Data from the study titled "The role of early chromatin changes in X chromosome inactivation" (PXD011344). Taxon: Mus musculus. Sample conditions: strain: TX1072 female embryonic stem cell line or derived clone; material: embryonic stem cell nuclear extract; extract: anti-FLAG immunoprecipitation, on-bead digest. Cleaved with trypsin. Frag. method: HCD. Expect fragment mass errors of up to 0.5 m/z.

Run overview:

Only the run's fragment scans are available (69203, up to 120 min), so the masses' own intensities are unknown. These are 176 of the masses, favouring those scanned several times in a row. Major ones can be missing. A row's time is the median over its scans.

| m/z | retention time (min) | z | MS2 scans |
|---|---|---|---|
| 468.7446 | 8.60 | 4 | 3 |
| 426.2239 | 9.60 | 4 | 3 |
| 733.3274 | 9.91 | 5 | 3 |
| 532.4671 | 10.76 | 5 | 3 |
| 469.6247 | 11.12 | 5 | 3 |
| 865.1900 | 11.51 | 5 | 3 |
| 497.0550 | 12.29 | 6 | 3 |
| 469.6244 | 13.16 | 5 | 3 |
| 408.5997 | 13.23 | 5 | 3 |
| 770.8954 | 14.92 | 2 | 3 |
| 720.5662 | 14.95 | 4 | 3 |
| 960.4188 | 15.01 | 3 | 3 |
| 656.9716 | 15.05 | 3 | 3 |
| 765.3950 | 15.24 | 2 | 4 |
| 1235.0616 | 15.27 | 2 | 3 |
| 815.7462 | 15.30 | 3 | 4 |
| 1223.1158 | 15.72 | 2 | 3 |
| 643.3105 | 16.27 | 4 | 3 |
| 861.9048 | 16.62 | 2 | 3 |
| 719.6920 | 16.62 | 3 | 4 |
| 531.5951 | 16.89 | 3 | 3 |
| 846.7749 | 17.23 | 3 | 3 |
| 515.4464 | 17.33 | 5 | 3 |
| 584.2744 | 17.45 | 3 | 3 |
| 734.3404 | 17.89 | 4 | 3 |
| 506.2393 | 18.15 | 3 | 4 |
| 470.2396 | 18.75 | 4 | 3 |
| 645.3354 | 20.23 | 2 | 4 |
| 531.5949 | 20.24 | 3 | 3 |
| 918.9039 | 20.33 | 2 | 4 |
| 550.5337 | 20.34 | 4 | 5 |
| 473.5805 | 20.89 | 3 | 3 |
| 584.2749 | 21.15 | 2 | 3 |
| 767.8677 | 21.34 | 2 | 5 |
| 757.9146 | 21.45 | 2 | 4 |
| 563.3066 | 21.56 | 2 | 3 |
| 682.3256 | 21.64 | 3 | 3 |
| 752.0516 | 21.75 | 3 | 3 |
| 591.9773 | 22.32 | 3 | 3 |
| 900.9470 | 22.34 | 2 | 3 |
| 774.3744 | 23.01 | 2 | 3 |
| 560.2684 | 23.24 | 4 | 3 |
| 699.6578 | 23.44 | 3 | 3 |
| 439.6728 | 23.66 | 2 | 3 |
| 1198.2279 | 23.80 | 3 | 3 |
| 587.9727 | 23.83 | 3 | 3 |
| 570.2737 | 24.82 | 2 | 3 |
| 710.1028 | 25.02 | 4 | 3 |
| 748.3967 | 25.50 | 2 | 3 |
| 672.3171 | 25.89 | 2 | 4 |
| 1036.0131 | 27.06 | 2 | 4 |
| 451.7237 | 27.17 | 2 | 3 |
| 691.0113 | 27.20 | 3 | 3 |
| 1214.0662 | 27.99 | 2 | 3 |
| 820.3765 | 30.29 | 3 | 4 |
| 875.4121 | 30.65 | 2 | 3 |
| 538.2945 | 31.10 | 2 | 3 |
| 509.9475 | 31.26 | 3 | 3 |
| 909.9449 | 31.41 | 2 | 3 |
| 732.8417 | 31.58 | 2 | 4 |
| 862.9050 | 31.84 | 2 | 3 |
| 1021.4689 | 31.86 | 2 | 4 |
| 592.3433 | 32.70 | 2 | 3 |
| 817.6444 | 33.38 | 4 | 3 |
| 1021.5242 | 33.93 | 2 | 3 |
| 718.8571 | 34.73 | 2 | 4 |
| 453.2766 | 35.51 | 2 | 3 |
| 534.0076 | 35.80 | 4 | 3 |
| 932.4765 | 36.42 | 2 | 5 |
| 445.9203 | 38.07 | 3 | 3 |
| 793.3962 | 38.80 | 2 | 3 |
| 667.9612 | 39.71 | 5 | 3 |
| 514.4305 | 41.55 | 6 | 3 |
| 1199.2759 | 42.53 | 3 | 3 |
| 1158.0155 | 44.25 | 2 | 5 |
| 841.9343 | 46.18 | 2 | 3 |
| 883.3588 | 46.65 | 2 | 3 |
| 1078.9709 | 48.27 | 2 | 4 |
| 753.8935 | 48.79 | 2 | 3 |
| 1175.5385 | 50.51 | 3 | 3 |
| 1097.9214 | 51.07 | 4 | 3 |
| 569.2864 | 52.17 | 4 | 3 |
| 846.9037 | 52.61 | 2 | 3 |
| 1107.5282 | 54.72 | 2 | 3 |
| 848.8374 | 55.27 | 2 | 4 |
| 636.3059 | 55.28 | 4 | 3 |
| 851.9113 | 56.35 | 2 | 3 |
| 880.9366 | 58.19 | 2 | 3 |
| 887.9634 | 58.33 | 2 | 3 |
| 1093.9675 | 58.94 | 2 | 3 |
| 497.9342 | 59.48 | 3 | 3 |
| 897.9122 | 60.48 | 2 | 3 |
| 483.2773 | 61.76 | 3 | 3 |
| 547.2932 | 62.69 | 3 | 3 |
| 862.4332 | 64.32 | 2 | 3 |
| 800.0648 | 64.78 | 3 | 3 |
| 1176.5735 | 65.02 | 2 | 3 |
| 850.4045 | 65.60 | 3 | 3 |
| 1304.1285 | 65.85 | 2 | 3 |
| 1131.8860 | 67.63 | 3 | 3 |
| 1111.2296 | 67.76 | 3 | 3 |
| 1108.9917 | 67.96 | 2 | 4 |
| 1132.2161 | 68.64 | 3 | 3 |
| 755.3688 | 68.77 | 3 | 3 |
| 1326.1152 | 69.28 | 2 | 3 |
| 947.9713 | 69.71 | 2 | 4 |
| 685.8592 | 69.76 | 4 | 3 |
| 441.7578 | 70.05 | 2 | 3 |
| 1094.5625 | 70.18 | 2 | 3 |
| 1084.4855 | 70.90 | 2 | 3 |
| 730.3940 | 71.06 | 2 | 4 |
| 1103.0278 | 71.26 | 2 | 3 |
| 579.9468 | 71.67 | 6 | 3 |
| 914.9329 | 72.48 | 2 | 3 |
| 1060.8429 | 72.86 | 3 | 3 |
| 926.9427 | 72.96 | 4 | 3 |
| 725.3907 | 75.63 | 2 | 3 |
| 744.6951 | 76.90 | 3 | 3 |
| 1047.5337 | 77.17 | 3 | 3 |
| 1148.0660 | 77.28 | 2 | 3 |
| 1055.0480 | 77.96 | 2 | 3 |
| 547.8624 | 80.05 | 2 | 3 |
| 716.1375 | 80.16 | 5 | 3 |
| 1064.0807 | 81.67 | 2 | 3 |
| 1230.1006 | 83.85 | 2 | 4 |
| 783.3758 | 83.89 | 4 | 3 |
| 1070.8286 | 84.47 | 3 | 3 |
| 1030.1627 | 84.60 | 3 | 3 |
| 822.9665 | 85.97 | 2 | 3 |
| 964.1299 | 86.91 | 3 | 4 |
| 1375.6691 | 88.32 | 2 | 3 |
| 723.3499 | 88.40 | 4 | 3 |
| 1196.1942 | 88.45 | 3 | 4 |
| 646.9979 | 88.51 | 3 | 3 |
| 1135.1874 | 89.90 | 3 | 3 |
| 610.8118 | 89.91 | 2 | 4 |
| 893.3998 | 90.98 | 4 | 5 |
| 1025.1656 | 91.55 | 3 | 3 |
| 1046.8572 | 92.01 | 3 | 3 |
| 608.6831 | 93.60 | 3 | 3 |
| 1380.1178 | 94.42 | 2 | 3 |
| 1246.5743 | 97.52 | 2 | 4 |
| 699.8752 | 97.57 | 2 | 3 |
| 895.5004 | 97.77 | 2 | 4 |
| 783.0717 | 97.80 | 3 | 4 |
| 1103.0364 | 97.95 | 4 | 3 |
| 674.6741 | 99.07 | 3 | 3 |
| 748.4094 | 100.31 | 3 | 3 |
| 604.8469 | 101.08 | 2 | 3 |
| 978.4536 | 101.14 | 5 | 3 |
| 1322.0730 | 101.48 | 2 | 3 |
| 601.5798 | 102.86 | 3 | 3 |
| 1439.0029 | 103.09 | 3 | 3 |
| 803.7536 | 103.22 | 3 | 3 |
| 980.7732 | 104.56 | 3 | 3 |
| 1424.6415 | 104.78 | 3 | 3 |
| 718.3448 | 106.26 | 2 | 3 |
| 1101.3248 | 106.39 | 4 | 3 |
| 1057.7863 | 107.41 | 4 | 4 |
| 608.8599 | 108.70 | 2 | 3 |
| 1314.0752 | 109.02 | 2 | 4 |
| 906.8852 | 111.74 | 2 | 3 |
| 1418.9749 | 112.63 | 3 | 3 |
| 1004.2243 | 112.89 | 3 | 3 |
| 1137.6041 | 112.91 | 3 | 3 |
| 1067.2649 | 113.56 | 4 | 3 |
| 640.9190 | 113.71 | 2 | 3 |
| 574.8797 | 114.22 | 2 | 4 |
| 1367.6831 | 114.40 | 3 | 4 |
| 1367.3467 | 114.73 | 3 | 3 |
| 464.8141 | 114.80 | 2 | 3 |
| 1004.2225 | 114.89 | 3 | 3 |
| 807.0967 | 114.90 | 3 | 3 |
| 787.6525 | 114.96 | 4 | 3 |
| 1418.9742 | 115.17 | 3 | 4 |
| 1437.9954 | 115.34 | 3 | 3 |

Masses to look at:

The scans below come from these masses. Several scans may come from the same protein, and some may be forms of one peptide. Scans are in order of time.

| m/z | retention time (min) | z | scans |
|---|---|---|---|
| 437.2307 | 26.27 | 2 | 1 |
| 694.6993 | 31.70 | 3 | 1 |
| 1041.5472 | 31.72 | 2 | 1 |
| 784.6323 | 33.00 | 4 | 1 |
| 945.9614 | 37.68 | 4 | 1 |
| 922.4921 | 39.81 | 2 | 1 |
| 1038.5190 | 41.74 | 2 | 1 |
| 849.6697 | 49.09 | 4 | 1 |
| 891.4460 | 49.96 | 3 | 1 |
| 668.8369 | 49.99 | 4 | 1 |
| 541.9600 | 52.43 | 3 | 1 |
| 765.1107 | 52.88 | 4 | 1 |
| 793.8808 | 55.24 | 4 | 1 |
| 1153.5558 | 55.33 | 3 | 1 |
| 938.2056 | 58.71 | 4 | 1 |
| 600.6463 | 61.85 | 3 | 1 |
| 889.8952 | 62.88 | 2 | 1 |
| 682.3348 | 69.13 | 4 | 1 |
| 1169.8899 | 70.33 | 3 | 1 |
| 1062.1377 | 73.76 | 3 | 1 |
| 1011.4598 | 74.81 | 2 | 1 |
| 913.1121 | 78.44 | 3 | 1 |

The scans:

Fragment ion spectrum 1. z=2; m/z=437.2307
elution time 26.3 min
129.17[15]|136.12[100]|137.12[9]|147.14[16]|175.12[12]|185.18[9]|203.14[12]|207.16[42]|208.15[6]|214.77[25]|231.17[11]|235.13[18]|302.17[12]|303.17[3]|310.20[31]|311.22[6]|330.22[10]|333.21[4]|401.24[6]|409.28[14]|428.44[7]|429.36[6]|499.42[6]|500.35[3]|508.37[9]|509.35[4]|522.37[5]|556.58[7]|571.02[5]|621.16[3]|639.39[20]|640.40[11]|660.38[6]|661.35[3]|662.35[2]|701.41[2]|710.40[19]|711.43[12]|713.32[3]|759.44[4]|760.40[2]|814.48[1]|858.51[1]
Labelled peaks:
* 147.14 = y1
* 310.20 = y2
* 409.28 = y3
* 508.37 = y4
* 639.39 = y5
* 710.40 = y6
* 235.13 = b2
* 129.17 = y1-H2O
* 207.16 = a2
* 428.44 = precursor-H2O++
* 640.40 = y5 iso1
ID: YAMVVYK
Estimated probability: 99%
From: Non-SMC condensin I complex, subunit G (Ncapg, E9PWG6)

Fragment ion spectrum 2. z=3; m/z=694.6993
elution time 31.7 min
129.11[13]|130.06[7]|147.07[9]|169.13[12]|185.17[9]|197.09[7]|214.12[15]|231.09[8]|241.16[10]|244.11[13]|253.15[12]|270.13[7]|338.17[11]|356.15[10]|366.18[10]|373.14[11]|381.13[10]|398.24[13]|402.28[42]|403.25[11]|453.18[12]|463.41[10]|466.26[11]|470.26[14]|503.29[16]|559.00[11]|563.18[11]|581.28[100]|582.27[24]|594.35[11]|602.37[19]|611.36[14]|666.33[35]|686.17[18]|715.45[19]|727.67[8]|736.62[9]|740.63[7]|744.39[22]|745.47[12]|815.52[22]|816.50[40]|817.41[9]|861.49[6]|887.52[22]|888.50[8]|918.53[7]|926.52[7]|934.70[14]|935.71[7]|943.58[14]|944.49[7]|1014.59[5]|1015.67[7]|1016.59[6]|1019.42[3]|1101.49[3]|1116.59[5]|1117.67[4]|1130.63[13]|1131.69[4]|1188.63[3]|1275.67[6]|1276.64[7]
Labelled peaks:
* 147.07 = y1
* 402.28 = y4
* 744.39 = y7
* 815.52 = y8
* 943.58 = y9
* 1014.59 = y10
* 1101.49 = y11
* 1188.63 = y12
* 1275.67 = y13
* 736.62 = y15++
* 214.12 = b2
* 611.36 = b6
* 129.11 = y1-H2O
* 197.09 = b2-NH3
* 466.26 = b5-NH3
* 594.35 = b6-NH3
* 403.25 = y4 iso1
* 745.47 = y7 iso1
* 944.49 = y9 iso1
ID: VNPATQPVSSSAQATLQPGTK
Estimated probability: 99%
From: Neuron navigator 2 (Nav2, V9GXT3)

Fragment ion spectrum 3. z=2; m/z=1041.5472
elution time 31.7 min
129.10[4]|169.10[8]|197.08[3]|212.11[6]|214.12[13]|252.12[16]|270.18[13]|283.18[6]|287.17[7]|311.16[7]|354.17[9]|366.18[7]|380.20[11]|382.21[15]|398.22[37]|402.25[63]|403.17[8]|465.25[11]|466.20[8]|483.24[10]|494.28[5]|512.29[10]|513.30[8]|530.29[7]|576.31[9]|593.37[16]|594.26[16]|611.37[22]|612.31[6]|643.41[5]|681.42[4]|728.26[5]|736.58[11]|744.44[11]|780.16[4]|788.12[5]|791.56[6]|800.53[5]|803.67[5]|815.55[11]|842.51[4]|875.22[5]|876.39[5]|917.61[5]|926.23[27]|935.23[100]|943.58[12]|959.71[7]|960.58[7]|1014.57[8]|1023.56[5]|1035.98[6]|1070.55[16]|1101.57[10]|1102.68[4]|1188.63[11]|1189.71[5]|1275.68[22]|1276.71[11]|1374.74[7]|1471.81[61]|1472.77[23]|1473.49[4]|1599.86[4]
Same neutral mass as scan 2, at another charge and at about the same time. The peaks in common include that scan's y7, y8, y9, y10, y11, y12, y13 and y15++.
Labelled peaks:
* 402.25 = y4
* 530.29 = y5
* 643.41 = y6
* 744.44 = y7
* 815.55 = y8
* 943.58 = y9
* 1014.57 = y10
* 1101.57 = y11
* 1188.63 = y12
* 1275.68 = y13
* 1374.74 = y14
* 1471.81 = y15
* 736.58 = y15++
* 1599.86 = y16
* 800.53 = y16++
* 935.23 = y19++
* 214.12 = b2
* 311.16 = b3
* 382.21 = b4
* 483.24 = b5
* 611.37 = b6
* 129.10 = y1-H2O
* 287.17 = y3-H2O
* 512.29 = y5-H2O
* 791.56 = y16-H2O++
* 926.23 = y19-H2O++
* 197.08 = b2-NH3
* 465.25 = b5-H2O
* 593.37 = b6-H2O
* 283.18 = a3
* 354.17 = a4
* 403.17 = y4 iso1
* 612.31 = b6 iso1
* 1102.68 = y11 iso1
* 1189.71 = y12 iso1
* 1276.71 = y13 iso1
* 1472.77 = y15 iso1
ID: VNPATQPVSSSAQATLQPGTK
Estimated probability: 99%
From: Neuron navigator 2 (Nav2, V9GXT3)

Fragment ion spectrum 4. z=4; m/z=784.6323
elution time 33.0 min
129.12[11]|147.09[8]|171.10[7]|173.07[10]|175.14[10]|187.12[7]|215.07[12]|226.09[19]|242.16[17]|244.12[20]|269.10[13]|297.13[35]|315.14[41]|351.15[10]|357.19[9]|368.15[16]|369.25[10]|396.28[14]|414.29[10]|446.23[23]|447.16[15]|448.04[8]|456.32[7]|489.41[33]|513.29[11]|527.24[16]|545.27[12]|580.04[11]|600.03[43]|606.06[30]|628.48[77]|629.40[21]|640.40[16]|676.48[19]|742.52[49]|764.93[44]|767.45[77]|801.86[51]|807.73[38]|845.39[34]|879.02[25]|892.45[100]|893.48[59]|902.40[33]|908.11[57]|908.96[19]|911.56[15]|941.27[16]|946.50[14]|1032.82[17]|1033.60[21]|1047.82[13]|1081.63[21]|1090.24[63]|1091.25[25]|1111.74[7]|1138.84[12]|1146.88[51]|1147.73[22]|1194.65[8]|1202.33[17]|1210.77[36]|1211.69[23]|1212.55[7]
Labelled peaks:
* 175.14 = y1
* 446.23 = y4
* 545.27 = y5
* 911.56 = y8
* 456.32 = y8++
* 606.06 = y11++
* 902.40 = y16++
* 1032.82 = y19++
* 1090.24 = y20++
* 1146.88 = y21++
* 807.73 = y22+++
* 845.39 = y23+++
* 879.02 = y24+++
* 908.11 = y25+++
* 244.12 = b2
* 315.14 = b3
* 414.29 = b4
* 527.24 = y5-H2O
* 226.09 = b2-H2O
* 297.13 = b3-H2O
* 396.28 = b4-H2O
* 764.93 = y21+++ or b15-H2O++
* 1210.77 = y22++ or y11
ID: ENAVSTLQLNSSSTNHQLPSDHQTVPSSR via the M+1 peak
Estimated probability: 75%
From: E3 ubiquitin-protein ligase MARCHF7 (Marchf7, Q9WV66), if the peptide is right

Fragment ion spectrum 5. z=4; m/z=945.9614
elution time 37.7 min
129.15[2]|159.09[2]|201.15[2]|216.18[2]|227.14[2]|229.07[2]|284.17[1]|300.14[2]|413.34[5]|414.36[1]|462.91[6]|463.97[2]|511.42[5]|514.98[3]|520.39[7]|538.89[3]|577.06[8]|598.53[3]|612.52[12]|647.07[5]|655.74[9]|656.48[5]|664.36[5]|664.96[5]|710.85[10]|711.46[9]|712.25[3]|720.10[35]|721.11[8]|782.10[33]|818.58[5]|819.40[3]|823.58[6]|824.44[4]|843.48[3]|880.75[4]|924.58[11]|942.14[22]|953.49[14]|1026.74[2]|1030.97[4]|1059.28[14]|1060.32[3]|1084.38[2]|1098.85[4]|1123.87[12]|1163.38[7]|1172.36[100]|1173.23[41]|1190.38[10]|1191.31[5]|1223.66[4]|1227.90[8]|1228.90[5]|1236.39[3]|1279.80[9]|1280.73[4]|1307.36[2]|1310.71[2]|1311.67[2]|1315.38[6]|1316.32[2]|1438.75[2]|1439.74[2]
Labelled peaks:
* 520.39 = y5
* 823.58 = y15++
* 1059.28 = y20++
* 1172.36 = y22++
* 782.10 = y22+++
* 1236.39 = y23++
* 1315.38 = y25++
* 953.49 = y27+++
* 413.34 = b3
* 924.58 = b8
* 462.91 = b8++
* 511.42 = b9++
* 577.06 = b10++
* 1223.66 = b11
* 612.52 = b11++
* 1310.71 = b12
* 655.74 = b12++
* 1438.75 = b13
* 720.10 = b13++
* 710.85 = b13-H2O++
* 1123.87 = y21++ or y32+++
* 1279.80 = y24++ or b24-H2O++
* 159.09 = immonium W
* 414.36 = b3 iso1
* 1311.67 = b12 iso1
* 1439.74 = b13 iso1
ID: RKQPPTSEPMASQPEGSLVDGQRVPDTAWDGTQSK
Estimated probability: 90%
From: Spectrin beta chain (Sptbn2, Q68FG2)

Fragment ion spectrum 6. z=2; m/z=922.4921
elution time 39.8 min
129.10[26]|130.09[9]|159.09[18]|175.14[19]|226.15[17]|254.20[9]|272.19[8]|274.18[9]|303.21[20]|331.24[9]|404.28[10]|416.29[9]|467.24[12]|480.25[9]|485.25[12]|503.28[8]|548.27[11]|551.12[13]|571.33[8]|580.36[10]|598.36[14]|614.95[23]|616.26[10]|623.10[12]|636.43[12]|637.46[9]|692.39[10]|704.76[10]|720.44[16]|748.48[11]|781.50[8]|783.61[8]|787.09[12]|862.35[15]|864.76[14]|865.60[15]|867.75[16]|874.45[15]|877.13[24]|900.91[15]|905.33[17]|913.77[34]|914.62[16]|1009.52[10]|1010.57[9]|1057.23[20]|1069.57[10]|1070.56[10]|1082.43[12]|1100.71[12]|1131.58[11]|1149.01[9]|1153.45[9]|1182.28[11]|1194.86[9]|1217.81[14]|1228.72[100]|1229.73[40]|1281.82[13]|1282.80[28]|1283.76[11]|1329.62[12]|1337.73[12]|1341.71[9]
Labelled peaks:
* 404.28 = y3
* 748.48 = y6
* 862.35 = y7
* 1131.58 = y10
* 1228.72 = y11
* 614.95 = y11++
* 1341.71 = y12
* 787.09 = y15++
* 159.09 = b2
* 272.19 = b3
* 416.29 = b5
* 503.28 = b6
* 616.26 = b7
* 129.10 = y1-H2O
* 254.20 = b3-H2O
* 485.25 = b6-H2O
* 598.36 = b7-H2O
* 865.60 = b10-H2O
* 913.77 = precursor-H2O++
* 1229.73 = y11 iso1
ID: ASLGSSLPGLVNQTDKEK
Estimated probability: 99%
From: Neuron navigator 2 (Nav2, V9GXT3)

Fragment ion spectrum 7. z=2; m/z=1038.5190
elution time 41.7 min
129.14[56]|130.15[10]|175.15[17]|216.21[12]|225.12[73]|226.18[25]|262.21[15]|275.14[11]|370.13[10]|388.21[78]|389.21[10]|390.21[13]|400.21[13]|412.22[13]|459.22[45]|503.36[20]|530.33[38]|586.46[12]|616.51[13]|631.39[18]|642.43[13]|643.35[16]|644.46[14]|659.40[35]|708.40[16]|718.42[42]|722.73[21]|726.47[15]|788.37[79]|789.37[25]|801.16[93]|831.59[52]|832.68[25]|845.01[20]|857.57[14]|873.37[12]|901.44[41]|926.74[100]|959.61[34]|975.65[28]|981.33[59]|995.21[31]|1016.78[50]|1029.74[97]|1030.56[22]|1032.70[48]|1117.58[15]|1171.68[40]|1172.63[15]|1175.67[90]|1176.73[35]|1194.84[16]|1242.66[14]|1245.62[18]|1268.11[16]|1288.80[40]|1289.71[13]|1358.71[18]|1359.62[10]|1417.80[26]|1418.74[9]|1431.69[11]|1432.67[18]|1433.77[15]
Labelled peaks:
* 175.15 = y1
* 262.21 = y2
* 390.21 = y3
* 503.36 = y4
* 631.39 = y5
* 718.42 = y6
* 831.59 = y7
* 959.61 = y8
* 1175.67 = y10
* 1288.80 = y11
* 1417.80 = y12
* 845.01 = y15++
* 926.74 = y16++
* 995.21 = y17++
* 225.12 = b2
* 388.21 = b3
* 459.22 = b4
* 530.33 = b5
* 659.40 = b6
* 788.37 = b7
* 901.44 = b8
* 1117.58 = b10
* 1245.62 = b11
* 1358.71 = b12
* 370.13 = b3-H2O
* 873.37 = a8
* 1029.74 = precursor-H2O++
* 389.21 = b3 iso1
* 789.37 = b7 iso1
* 832.68 = y7 iso1
* 1176.73 = y10 iso1
* 1289.71 = y11 iso1
* 1359.62 = b12 iso1
* 1418.74 = y12 iso1
ID: SHYAAEEISEKLSQLQSR
Estimated probability: 99%
From: Spectrin beta chain (Sptbn2, Q68FG2)

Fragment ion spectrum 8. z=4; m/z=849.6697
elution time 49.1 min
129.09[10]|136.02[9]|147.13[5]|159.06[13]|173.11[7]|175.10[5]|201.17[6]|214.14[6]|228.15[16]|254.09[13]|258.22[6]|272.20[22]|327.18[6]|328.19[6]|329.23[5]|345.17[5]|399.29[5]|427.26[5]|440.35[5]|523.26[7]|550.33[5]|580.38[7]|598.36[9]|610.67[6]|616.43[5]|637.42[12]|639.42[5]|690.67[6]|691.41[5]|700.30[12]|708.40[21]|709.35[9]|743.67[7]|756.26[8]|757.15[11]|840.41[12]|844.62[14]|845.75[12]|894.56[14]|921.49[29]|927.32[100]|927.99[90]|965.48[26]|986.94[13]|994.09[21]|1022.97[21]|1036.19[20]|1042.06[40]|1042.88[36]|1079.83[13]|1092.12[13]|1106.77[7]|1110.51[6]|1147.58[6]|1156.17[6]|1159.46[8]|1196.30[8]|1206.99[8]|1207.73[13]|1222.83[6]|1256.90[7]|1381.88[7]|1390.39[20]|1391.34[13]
Labelled peaks:
* 147.13 = y1
* 550.33 = y5
* 637.42 = y6
* 708.40 = y7
* 894.56 = y9
* 1110.51 = y11
* 700.30 = y14++
* 757.15 = y15++
* 1256.90 = y24++
* 1390.39 = y27++
* 927.32 = y27+++
* 994.09 = y29+++
* 1022.97 = y30+++
* 1079.83 = y32+++
* 159.06 = b2
* 272.20 = b3
* 616.43 = b7
* 129.09 = y1-H2O
* 228.15 = y2-H2O
* 254.09 = b3-H2O
* 598.36 = b7-H2O
* 840.41 = y17-H2O++ or b17-H2O++
* 1042.06 = b21++ or y31+++
* 709.35 = y7 iso1
ID: ASLGSSLPGLVNQTDKEKGISSDSESVASCNSVK via the M+1 peak
Estimated probability: 35%
Next best: ASLGSSLPGLVN(+0.98)QTDKEKGISSDSESVASCNSVK (prob. 25%); ASLGSSLPGLVNQ(+0.98)TDKEKGISSDSESVASCNSVK (prob. 20%)
From: Neuron navigator 2 (Nav2, V9GXT3), if the peptide is right

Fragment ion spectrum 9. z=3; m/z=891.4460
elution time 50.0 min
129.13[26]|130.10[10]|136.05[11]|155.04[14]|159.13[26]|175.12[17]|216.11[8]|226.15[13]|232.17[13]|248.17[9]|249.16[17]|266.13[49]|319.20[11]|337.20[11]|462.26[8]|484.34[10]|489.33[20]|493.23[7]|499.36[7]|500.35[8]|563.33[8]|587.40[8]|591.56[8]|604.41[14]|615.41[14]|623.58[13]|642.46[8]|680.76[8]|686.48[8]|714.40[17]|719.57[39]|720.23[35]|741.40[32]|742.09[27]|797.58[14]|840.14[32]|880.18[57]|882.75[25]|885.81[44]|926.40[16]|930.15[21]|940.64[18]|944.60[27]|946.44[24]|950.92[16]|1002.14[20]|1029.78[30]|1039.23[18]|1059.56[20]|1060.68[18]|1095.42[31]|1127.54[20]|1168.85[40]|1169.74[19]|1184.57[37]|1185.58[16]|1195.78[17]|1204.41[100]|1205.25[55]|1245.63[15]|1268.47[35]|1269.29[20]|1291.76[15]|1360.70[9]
Labelled peaks:
* 175.12 = y1
* 232.17 = y2
* 489.33 = y4
* 604.41 = y5
* 946.44 = y8
* 1059.56 = y9
* 1245.63 = y10
* 623.58 = y10++
* 1360.70 = y11
* 1029.78 = y18++
* 1095.42 = y19++
* 1168.85 = y20++
* 1204.41 = y21++
* 1268.47 = y22++
* 266.13 = b2
* 337.20 = b3
* 484.34 = b4
* 615.41 = b5
* 500.35 = b9++
* 1184.57 = b11
* 714.40 = b13++
* 248.17 = b2-H2O
* 249.16 = b2-NH3
* 319.20 = b3-H2O
* 686.48 = b6 or y6-NH3
* 885.81 = precursor-H2O+++
* 159.13 = immonium W
* 1185.58 = b11 iso1
ID: HQAFMAELAANKDWLDKVDKEGR
Estimated probability: 99%
From: Spectrin beta chain (Sptbn2, Q68FG2)

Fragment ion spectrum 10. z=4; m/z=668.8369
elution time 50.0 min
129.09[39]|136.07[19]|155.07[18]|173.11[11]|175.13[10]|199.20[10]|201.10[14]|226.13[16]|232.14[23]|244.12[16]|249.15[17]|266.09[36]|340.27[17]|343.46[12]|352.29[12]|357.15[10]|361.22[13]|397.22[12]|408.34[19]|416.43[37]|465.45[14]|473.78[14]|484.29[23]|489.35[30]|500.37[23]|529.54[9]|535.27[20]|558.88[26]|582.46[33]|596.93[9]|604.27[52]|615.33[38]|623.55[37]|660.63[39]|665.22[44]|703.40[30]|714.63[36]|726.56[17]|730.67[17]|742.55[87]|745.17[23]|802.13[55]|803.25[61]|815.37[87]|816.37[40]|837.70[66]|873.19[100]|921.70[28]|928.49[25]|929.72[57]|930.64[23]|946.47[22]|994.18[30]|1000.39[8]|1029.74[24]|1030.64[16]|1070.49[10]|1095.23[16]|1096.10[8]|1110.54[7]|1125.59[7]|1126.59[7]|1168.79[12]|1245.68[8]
Same neutral mass as scan 9, in a different charge state and at about the same time. Shared peaks include scan 9's y4, y5, y8, y10, y10++, y18++, y19++ and y20++.
Labelled peaks:
* 175.13 = y1
* 232.14 = y2
* 361.22 = y3
* 489.35 = y4
* 604.27 = y5
* 703.40 = y6
* 352.29 = y6++
* 416.43 = y7++
* 946.47 = y8
* 473.78 = y8++
* 1245.68 = y10
* 623.55 = y10++
* 745.17 = y12++
* 802.13 = y13++
* 535.27 = y13+++
* 837.70 = y14++
* 558.88 = y14+++
* 873.19 = y15++
* 582.46 = y15+++
* 929.72 = y16++
* 994.18 = y17++
* 1029.74 = y18++
* 1095.23 = y19++
* 730.67 = y19+++
* 1168.79 = y20++
* 803.25 = y21+++
* 266.09 = b2
* 484.29 = b4
* 615.33 = b5
* 815.37 = b7
* 408.34 = b7++
* 928.49 = b8
* 500.37 = b9++
* 1070.49 = b10
* 714.63 = b13++
* 921.70 = b16++
* 249.15 = b2-NH3
* 816.37 = b7 iso1
ID: HQAFMAELAANKDWLDKVDKEGR
Estimated probability: 99%
From: Spectrin beta chain (Sptbn2, Q68FG2)

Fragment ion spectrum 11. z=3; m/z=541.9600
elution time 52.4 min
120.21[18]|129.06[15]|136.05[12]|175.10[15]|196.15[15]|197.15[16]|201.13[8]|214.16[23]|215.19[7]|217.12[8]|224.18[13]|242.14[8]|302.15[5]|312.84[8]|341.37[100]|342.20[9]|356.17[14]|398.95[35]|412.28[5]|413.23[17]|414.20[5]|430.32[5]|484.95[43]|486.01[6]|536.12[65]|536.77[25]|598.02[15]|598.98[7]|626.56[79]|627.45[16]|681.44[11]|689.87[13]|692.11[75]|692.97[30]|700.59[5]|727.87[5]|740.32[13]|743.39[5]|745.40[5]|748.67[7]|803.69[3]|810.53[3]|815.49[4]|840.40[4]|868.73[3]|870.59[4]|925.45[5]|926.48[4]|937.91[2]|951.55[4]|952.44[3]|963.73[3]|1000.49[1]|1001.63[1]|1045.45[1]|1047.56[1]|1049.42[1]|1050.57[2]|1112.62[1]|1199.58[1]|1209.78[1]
Labelled peaks:
* 175.10 = y1
* 312.84 = y5++
* 681.44 = y6
* 341.37 = y6++
* 398.95 = y7++
* 484.95 = y9++
* 626.56 = y12++
* 692.11 = y13++
* 748.67 = y14++
* 242.14 = b2
* 1000.49 = b10
* 951.55 = y9-NH3
* 224.18 = b2-H2O
* 356.17 = b3-NH3
* 810.53 = b8-H2O
* 925.45 = b9-H2O
* 214.16 = a2
* 413.23 = y3-NH3 or b4-NH3
* 598.02 = y11++ or b12++
* 536.12 = precursor-H2O+++
* 952.44 = y9-NH3 iso1
ID: QLMGLLGDDGPPRVR
Estimated probability: 95%
From: Undifferentiated embryonic cell transcription factor 1 (Utf1, Q6J1H4)

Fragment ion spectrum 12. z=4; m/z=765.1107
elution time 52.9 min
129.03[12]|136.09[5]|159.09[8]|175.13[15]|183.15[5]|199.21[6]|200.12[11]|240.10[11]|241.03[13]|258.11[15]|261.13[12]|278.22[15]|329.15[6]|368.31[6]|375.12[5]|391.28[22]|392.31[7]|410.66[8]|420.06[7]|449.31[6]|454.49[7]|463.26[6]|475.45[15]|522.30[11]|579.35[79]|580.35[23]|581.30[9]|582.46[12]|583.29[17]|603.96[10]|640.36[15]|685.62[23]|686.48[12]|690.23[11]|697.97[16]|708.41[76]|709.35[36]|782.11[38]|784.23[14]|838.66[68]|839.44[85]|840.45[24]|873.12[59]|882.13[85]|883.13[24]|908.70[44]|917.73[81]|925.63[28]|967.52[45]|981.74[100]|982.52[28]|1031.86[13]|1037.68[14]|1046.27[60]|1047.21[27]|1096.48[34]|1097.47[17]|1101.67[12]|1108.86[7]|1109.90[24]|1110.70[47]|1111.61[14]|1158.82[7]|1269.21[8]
Labelled peaks:
* 278.22 = y2
* 391.28 = y3
* 522.30 = y4
* 579.35 = y5
* 708.41 = y6
* 839.44 = y7
* 967.52 = y8
* 1096.48 = y9
* 375.12 = b4
* 583.29 = b6
* 640.36 = b7
* 925.63 = b10
* 463.26 = b10++
* 782.11 = b16++
* 838.66 = b17++
* 882.13 = b18++
* 917.73 = b19++
* 981.74 = b20++
* 1046.27 = b21++
* 697.97 = b21+++
* 784.23 = b23+++
* 261.13 = y2-NH3
* 873.12 = b18-H2O++
* 908.70 = b19-H2O++
* 175.13 = b2 or y1
* 392.31 = y3 iso1
* 580.35 = y5 iso1
* 709.35 = y6 iso1
* 840.45 = y7 iso1
* 1097.47 = y9 iso1
ID: SSEAAHGATLPTRGPELSAQEQMEGMLCR
Estimated probability: 99%
From: Spectrin beta chain (Sptbn2, Q68FG2)

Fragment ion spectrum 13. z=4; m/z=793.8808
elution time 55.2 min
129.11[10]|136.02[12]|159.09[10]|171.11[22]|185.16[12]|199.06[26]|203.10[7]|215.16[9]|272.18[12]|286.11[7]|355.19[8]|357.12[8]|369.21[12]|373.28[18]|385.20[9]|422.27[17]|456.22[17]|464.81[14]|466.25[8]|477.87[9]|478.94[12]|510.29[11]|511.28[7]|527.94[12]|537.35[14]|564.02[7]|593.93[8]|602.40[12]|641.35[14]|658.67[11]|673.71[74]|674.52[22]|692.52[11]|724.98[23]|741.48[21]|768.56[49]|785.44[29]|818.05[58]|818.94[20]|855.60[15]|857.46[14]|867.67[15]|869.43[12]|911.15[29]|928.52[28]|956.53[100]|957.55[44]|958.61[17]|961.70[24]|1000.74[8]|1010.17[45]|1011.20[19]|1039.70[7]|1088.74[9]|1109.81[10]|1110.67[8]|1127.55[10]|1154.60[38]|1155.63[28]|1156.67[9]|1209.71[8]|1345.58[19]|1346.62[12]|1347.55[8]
Labelled peaks:
* 272.18 = y2
* 373.28 = y3
* 510.29 = y4
* 641.35 = y5
* 869.43 = y7
* 1345.58 = y11
* 724.98 = y12++
* 768.56 = y13++
* 818.05 = y14++
* 867.67 = y15++
* 911.15 = y16++
* 961.70 = y17++
* 1010.17 = y18++
* 602.40 = b5
* 857.46 = b8
* 956.53 = b9
* 478.94 = b9++
* 1154.60 = b11
* 355.19 = y3-H2O
* 203.10 = a2
* 673.71 = y18+++ or y11++
* 136.02 = immonium Y
* 957.55 = b9 iso1
* 1155.63 = b11 iso1
* 1346.62 = y11 iso1
ID: TEQSRPTGVPTPTSVVSCPSYEEVMHTPR
Estimated probability: 99%
From: Ankyrin repeat domain-containing protein 11 (Ankrd11, E9Q4F7)

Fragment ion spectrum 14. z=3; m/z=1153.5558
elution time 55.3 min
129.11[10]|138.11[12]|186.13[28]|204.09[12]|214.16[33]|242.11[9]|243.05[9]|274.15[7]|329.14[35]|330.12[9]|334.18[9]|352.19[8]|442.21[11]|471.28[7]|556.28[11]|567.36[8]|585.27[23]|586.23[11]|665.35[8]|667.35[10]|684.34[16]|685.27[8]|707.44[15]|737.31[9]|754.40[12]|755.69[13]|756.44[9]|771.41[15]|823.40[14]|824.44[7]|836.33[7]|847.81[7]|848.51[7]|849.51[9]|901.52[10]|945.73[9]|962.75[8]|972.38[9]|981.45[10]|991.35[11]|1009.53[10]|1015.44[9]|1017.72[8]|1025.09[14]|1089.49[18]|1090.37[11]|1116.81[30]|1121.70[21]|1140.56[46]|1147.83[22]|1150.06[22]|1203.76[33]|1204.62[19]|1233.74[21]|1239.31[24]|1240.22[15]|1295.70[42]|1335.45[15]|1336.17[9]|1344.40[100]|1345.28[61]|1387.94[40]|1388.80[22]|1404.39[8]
Labelled peaks:
* 665.35 = y7
* 823.40 = y9
* 1009.53 = y10
* 756.44 = y15++
* 945.73 = y19++
* 1116.81 = y23++
* 1203.76 = y25++
* 1239.31 = y26++
* 1295.70 = y27++
* 1344.40 = y28++
* 1387.94 = y29++
* 214.16 = b2
* 329.14 = b3
* 442.21 = b4
* 556.28 = b5
* 684.34 = b6
* 771.41 = b7
* 1017.72 = b21++
* 129.11 = y1-H2O
* 1015.44 = y21-H2O++
* 667.35 = b6-NH3
* 754.40 = b7-NH3
* 186.13 = a2
* 981.45 = b9 or y20++
* 685.27 = b6 iso1
ID: NVDLNQSPLASSPSSAHSGPSNSLTWGTSSSAVSK via the M+1 peak
Estimated probability: 85%
From: Neuron navigator 2 (Nav2, V9GXT3)

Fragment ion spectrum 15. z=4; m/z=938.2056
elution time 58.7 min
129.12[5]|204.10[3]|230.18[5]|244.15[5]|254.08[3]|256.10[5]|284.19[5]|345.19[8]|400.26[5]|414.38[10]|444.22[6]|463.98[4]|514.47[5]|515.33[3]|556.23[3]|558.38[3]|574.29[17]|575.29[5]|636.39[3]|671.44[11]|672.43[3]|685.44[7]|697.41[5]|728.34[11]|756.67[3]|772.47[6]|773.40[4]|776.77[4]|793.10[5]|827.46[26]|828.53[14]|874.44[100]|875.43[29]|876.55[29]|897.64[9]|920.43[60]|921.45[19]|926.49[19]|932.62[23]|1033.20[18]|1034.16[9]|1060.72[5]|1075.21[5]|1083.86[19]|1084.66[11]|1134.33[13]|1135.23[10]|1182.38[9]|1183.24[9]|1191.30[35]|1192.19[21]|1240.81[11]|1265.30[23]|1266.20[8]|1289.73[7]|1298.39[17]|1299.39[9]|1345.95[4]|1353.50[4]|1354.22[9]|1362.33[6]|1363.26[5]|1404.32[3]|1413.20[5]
Labelled peaks:
* 204.10 = y2
* 671.44 = y6
* 772.47 = y7
* 897.64 = y15++
* 1033.20 = y18++
* 1083.86 = y19++
* 1134.33 = y20++
* 1191.30 = y21++
* 1240.81 = y22++
* 1298.39 = y23++
* 1362.33 = y24++
* 230.18 = b5++
* 728.34 = b8
* 827.46 = b9
* 414.38 = b9++
* 926.49 = b10
* 463.98 = b10++
* 514.47 = b11++
* 685.44 = b14++
* 793.10 = b16++
* 129.12 = y1-H2O
* 556.23 = b6-H2O
* 920.43 = b19-H2O++
* 574.29 = b6 or y5
* 672.43 = y6 iso1
* 828.53 = b9 iso1
ID: GGKESDPGVVTQDVNTTTAVLQNENEYMTPVRDGK
Estimated probability: 98%
From: Non-SMC condensin I complex, subunit G (Ncapg, E9PWG6)

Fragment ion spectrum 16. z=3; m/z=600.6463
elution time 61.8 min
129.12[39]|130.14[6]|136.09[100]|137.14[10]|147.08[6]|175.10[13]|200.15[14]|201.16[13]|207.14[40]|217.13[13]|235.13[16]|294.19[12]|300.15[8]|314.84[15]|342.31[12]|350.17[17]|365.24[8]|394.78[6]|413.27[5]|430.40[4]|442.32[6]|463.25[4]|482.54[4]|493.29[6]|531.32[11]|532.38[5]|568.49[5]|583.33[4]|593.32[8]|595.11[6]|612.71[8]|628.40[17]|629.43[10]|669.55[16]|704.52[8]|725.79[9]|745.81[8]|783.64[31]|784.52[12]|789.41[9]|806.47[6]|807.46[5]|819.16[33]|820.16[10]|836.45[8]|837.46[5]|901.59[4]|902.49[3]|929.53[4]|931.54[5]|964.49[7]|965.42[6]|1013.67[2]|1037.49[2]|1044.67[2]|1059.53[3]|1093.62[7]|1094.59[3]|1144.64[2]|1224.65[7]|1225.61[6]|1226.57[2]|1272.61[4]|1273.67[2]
Labelled peaks:
* 294.19 = y2
* 365.24 = y3
* 493.29 = y4
* 1224.65 = y10
* 612.71 = y10++
* 669.55 = y11++
* 725.79 = y12++
* 783.64 = y13++
* 819.16 = y14++
* 235.13 = b2
* 350.17 = b3
* 463.25 = b4
* 217.13 = b2-H2O
* 207.14 = a2
* 136.09 = immonium Y
* 1225.61 = y10 iso1
ID: YADLLMEKETLQAKF
Estimated probability: 99%
From: Cell division cycle 5-like protein (Cdc5l, Q6A068)

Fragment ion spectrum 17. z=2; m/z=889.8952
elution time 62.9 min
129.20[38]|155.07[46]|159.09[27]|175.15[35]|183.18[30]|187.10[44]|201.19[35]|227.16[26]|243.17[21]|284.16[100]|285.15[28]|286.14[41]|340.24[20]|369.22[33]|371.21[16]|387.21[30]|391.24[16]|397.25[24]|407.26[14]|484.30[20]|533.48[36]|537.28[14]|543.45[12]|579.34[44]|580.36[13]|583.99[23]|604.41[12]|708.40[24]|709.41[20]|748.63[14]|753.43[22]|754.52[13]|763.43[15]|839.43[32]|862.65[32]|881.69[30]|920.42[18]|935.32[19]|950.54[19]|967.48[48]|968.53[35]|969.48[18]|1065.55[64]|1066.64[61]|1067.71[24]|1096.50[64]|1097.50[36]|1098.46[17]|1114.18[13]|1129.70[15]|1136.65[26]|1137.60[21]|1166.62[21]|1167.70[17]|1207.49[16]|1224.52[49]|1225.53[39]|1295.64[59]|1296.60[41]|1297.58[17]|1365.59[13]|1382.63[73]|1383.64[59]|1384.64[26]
Compared with scan 12, this peptide measures about 1278.64 Da lighter. The peaks in common include scan 12's y3, y5, y6, y7, y8 and y9.
Labelled peaks:
* 175.15 = y1
* 391.24 = y3
* 579.34 = y5
* 708.40 = y6
* 839.43 = y7
* 967.48 = y8
* 1096.50 = y9
* 1224.52 = y10
* 1295.64 = y11
* 1382.63 = y12
* 748.63 = y13++
* 155.07 = b2
* 284.16 = b3
* 397.25 = b4
* 484.30 = b5
* 1207.49 = y10-NH3
* 1365.59 = y12-NH3
* 537.28 = b6-H2O
* 369.22 = a4
* 580.36 = y5 iso1
* 968.53 = y8 iso1
* 1097.50 = y9 iso1
* 1225.53 = y10 iso1
* 1296.60 = y11 iso1
* 1383.64 = y12 iso1
ID: GPELSAQEQMEGMLCR
Estimated probability: 99%
From: Spectrin beta chain (Sptbn2, Q68FG2)

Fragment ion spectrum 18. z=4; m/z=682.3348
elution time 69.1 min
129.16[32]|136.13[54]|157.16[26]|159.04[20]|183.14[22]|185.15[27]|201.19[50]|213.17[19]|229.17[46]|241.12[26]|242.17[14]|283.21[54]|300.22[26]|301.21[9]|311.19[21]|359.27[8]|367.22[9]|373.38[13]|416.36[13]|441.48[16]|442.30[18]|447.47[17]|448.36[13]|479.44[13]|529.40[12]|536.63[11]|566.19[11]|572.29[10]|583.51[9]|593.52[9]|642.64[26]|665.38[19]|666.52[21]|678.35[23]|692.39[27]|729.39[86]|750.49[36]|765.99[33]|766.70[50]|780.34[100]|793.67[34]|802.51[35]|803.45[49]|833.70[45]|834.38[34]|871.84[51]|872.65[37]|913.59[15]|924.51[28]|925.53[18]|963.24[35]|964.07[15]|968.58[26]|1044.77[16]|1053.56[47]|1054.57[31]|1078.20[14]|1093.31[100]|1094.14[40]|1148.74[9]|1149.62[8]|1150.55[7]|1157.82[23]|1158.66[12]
Labelled peaks:
* 416.36 = y3
* 529.40 = y4
* 692.39 = y5
* 968.58 = y7
* 793.67 = y12++
* 963.24 = y15++
* 642.64 = y15+++
* 1044.77 = y16++
* 1093.31 = y17++
* 729.39 = y17+++
* 1157.82 = y18++
* 833.70 = y20+++
* 871.84 = y21+++
* 229.17 = b2
* 300.22 = b3
* 802.51 = b7
* 157.16 = y1-H2O
* 1148.74 = y18-H2O++
* 201.19 = a2
* 136.13 = immonium Y
ID: LDAIEPYHSDRSNPYFEYLQIR
Estimated probability: 99%
From: Ankyrin repeat domain-containing protein 11 (Ankrd11, E9Q4F7)

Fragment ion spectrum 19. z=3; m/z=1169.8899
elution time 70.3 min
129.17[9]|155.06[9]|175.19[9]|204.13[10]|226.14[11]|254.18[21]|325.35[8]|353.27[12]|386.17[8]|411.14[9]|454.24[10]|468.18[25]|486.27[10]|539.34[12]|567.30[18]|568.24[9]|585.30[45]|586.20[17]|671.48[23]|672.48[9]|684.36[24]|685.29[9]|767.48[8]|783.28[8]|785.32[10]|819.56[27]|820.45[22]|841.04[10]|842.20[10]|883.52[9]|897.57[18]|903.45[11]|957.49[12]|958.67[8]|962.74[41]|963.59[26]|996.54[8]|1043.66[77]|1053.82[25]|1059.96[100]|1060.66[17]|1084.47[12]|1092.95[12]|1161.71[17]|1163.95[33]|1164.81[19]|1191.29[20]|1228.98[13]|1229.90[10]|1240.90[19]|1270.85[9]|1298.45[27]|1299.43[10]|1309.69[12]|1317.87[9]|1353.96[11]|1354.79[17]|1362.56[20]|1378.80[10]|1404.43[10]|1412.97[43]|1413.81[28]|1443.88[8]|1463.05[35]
Compared with scan 15, this peptide measures about 242.15 Da lighter. Shared peaks include that scan's y2, y6, y15++, y21++, y22++, y23++ and y24++. Shifted by that mass: that scan's b8 to 486.27 (b5 here), b9 to 585.30 (b6 here), b10 to 684.36 (b7 here).
Labelled peaks:
* 204.13 = y2
* 671.48 = y6
* 903.45 = y8
* 1309.69 = y11
* 841.04 = y14++
* 897.57 = y15++
* 1191.29 = y21++
* 1240.90 = y22++
* 1298.45 = y23++
* 1362.56 = y24++
* 1412.97 = y25++
* 1059.96 = y29+++
* 486.27 = b5
* 585.30 = b6
* 684.36 = b7
* 785.32 = b8
* 1443.88 = b14
* 129.17 = y1-H2O
* 411.14 = b4-H2O
* 468.18 = b5-H2O
* 567.30 = b6-H2O
* 767.48 = b8-H2O
* 1163.95 = precursor-H2O+++
* 586.20 = b6 iso1
* 672.48 = y6 iso1
* 685.29 = b7 iso1
ID: ESDPGVVTQDVNTTTAVLQNENEYMTPVRDGK
Estimated probability: 90%
From: Non-SMC condensin I complex, subunit G (Ncapg, E9PWG6)

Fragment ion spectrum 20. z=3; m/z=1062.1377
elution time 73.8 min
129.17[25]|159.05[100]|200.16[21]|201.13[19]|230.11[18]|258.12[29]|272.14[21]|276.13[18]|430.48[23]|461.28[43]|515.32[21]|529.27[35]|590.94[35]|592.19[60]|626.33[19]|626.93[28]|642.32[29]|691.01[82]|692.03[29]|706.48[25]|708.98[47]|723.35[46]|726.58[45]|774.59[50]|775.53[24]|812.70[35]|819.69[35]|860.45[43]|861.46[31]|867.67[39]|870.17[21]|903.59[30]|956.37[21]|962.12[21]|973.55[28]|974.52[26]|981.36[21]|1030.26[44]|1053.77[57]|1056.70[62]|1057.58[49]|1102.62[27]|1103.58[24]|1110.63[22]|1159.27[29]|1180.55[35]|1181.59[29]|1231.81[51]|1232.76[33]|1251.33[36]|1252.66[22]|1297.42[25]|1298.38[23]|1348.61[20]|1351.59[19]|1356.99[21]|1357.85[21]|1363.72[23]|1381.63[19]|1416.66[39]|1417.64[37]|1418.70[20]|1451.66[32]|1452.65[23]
Labelled peaks:
* 276.13 = y2
* 461.28 = y4
* 592.19 = y5
* 723.35 = y6
* 860.45 = y7
* 973.55 = y8
* 1102.62 = y9
* 1416.66 = y12
* 708.98 = y12++
* 774.59 = y13++
* 867.67 = y14++
* 200.16 = b2
* 1180.55 = b10
* 590.94 = b10++
* 626.33 = b11++
* 691.01 = b12++
* 1451.66 = b13
* 726.58 = b13++
* 819.69 = b14++
* 1231.81 = b21++
* 1297.42 = b22++
* 129.17 = y1-H2O
* 258.12 = y2-H2O
* 956.37 = y8-NH3
* 159.05 = immonium W
* 1181.59 = b10 iso1
* 1417.64 = y12 iso1
* 1452.65 = b13 iso1
ID: AQQFYRDAAEAEAWMGEQELHMMGQEK
Estimated probability: 99%
From: Spectrin beta chain (Sptbn2, Q68FG2)

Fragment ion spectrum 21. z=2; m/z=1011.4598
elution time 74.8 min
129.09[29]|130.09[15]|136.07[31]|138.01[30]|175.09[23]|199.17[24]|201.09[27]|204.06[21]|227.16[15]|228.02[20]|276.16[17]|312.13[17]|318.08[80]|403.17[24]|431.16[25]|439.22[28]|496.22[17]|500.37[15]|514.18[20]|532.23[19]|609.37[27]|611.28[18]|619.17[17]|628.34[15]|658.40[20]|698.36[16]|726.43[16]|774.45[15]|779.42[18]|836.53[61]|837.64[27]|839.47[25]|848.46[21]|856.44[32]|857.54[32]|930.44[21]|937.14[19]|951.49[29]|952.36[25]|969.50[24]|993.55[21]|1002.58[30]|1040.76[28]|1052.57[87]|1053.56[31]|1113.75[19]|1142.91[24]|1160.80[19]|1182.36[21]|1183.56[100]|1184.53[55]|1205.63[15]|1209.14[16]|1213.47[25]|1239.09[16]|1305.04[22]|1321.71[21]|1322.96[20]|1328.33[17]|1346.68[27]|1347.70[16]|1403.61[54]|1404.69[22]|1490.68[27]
Labelled peaks:
* 276.16 = y2
* 439.22 = y3
* 609.37 = y5
* 779.42 = y7
* 836.53 = y8
* 951.49 = y9
* 1052.57 = y10
* 1183.56 = y11
* 1346.68 = y12
* 1403.61 = y13
* 1490.68 = y14
* 318.08 = b3
* 431.16 = b4
* 532.23 = b5
* 619.17 = b6
* 839.47 = b8
* 514.18 = b5-H2O
* 403.17 = a4
* 175.09 = y1 or a2
* 1002.58 = precursor-H2O++
* 136.07 = immonium Y
* 837.64 = y8 iso1
* 1053.56 = y10 iso1
* 1184.53 = y11 iso1
* 1347.70 = y12 iso1
* 1404.69 = y13 iso1
ID: SDDITSGYMTDGGLGLYTR
Estimated probability: 99%
From: Neuron navigator 2 (Nav2, V9GXT3)

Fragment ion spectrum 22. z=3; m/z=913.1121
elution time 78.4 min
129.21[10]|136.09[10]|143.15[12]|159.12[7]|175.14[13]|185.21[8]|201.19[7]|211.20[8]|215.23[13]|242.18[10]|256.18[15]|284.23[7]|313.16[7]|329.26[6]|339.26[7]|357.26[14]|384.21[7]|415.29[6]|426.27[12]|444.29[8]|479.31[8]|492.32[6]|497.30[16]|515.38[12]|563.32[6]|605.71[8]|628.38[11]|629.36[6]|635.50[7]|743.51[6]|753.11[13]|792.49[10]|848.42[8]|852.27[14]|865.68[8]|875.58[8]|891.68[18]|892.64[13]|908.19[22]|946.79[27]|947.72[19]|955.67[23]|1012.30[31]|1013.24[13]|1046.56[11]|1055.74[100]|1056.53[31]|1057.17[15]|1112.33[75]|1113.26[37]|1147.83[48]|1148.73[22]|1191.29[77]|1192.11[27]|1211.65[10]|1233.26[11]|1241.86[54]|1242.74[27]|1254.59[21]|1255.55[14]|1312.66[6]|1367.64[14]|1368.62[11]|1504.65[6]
Labelled peaks:
* 175.14 = y1
* 492.32 = y3
* 563.32 = y4
* 792.49 = y6
* 1254.59 = y10
* 1367.64 = y11
* 1504.65 = y12
* 753.11 = y12++
* 891.68 = y14++
* 955.67 = y15++
* 1012.30 = y16++
* 1055.74 = y17++
* 1112.33 = y18++
* 1147.83 = y19++
* 1191.29 = y20++
* 1241.86 = y21++
* 143.15 = b2
* 256.18 = b3
* 357.26 = b4
* 444.29 = b5
* 515.38 = b6
* 628.38 = b7
* 1046.56 = y17-H2O++
* 339.26 = b4-H2O
* 426.27 = b5-H2O
* 497.30 = b6-H2O
* 329.26 = a4
* 946.79 = y15-H2O++ or y15-NH3++
* 136.09 = immonium Y
* 159.12 = immonium W
* 1255.55 = y10 iso1
* 1368.62 = y11 iso1
ID: AALTSALSIQNYHLECTETQAWMR
Estimated probability: 99%
From: Spectrin beta chain (Sptbn2, Q68FG2)

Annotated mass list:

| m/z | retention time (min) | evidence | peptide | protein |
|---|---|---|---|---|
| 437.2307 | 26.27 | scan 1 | YAMVVYK | Ncapg |
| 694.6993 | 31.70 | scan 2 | VNPATQPVSSSAQATLQPGTK | Nav2 |
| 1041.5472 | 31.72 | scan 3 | VNPATQPVSSSAQATLQPGTK | Nav2 |
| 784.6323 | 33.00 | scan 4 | ENAVSTLQLNSSSTNHQLPSDHQTVPSSR via the M+1 peak (uncertain) | Marchf7, if the peptide is right |
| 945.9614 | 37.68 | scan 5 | RKQPPTSEPMASQPEGSLVDGQRVPDTAWDGTQSK | Sptbn2 |
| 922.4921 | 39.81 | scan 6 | ASLGSSLPGLVNQTDKEK | Nav2 |
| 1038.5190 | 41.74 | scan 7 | SHYAAEEISEKLSQLQSR | Sptbn2 |
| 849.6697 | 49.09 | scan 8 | ASLGSSLPGLVNQTDKEKGISSDSESVASCNSVK via the M+1 peak (only a guess) | Nav2, if the peptide is right |
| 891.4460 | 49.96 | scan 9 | HQAFMAELAANKDWLDKVDKEGR | Sptbn2 |
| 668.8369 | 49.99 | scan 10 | HQAFMAELAANKDWLDKVDKEGR | Sptbn2 |
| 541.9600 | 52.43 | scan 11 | QLMGLLGDDGPPRVR | Utf1 |
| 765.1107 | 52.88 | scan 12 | SSEAAHGATLPTRGPELSAQEQMEGMLCR | Sptbn2 |
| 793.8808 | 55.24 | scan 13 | TEQSRPTGVPTPTSVVSCPSYEEVMHTPR | Ankrd11 |
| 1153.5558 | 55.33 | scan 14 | NVDLNQSPLASSPSSAHSGPSNSLTWGTSSSAVSK via the M+1 peak | Nav2 |
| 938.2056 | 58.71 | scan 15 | GGKESDPGVVTQDVNTTTAVLQNENEYMTPVRDGK | Ncapg |
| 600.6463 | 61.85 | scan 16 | YADLLMEKETLQAKF | Cdc5l |
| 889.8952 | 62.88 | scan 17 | GPELSAQEQMEGMLCR | Sptbn2 |
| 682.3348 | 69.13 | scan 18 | LDAIEPYHSDRSNPYFEYLQIR | Ankrd11 |
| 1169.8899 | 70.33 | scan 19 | ESDPGVVTQDVNTTTAVLQNENEYMTPVRDGK | Ncapg |
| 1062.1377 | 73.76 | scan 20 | AQQFYRDAAEAEAWMGEQELHMMGQEK | Sptbn2 |
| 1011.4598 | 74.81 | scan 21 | SDDITSGYMTDGGLGLYTR | Nav2 |
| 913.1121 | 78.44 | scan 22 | AALTSALSIQNYHLECTETQAWMR | Sptbn2 |

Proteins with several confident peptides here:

- Scans 1, 15 and 19: 3 peptides of Non-SMC condensin I complex, subunit G (Ncapg, E9PWG6). These scans cover residues 54-60 and 895-929 of its 1004 residues.
- Scans 2, 3, 6, 14 and 21: 4 peptides of Neuron navigator 2 (Nav2, V9GXT3). These scans cover residues 820-838, 1180-1197, 1214-1234 and 1301-1335 of its 2371 residues. Scan 8 may belong here too.
- Scans 5, 7, 9, 10, 12, 17, 20 and 22: 7 peptides of Spectrin beta chain (Sptbn2, Q68FG2). These scans cover residues 952-975, 1319-1341, 1590-1616, 1977-1994, 2095-2129 and 2199-2227 of its 2388 residues.
- Scans 13 and 18: 2 peptides of Ankyrin repeat domain-containing protein 11 (Ankrd11, E9Q4F7). These scans cover residues 1679-1707 and 2404-2425 of its 2643 residues.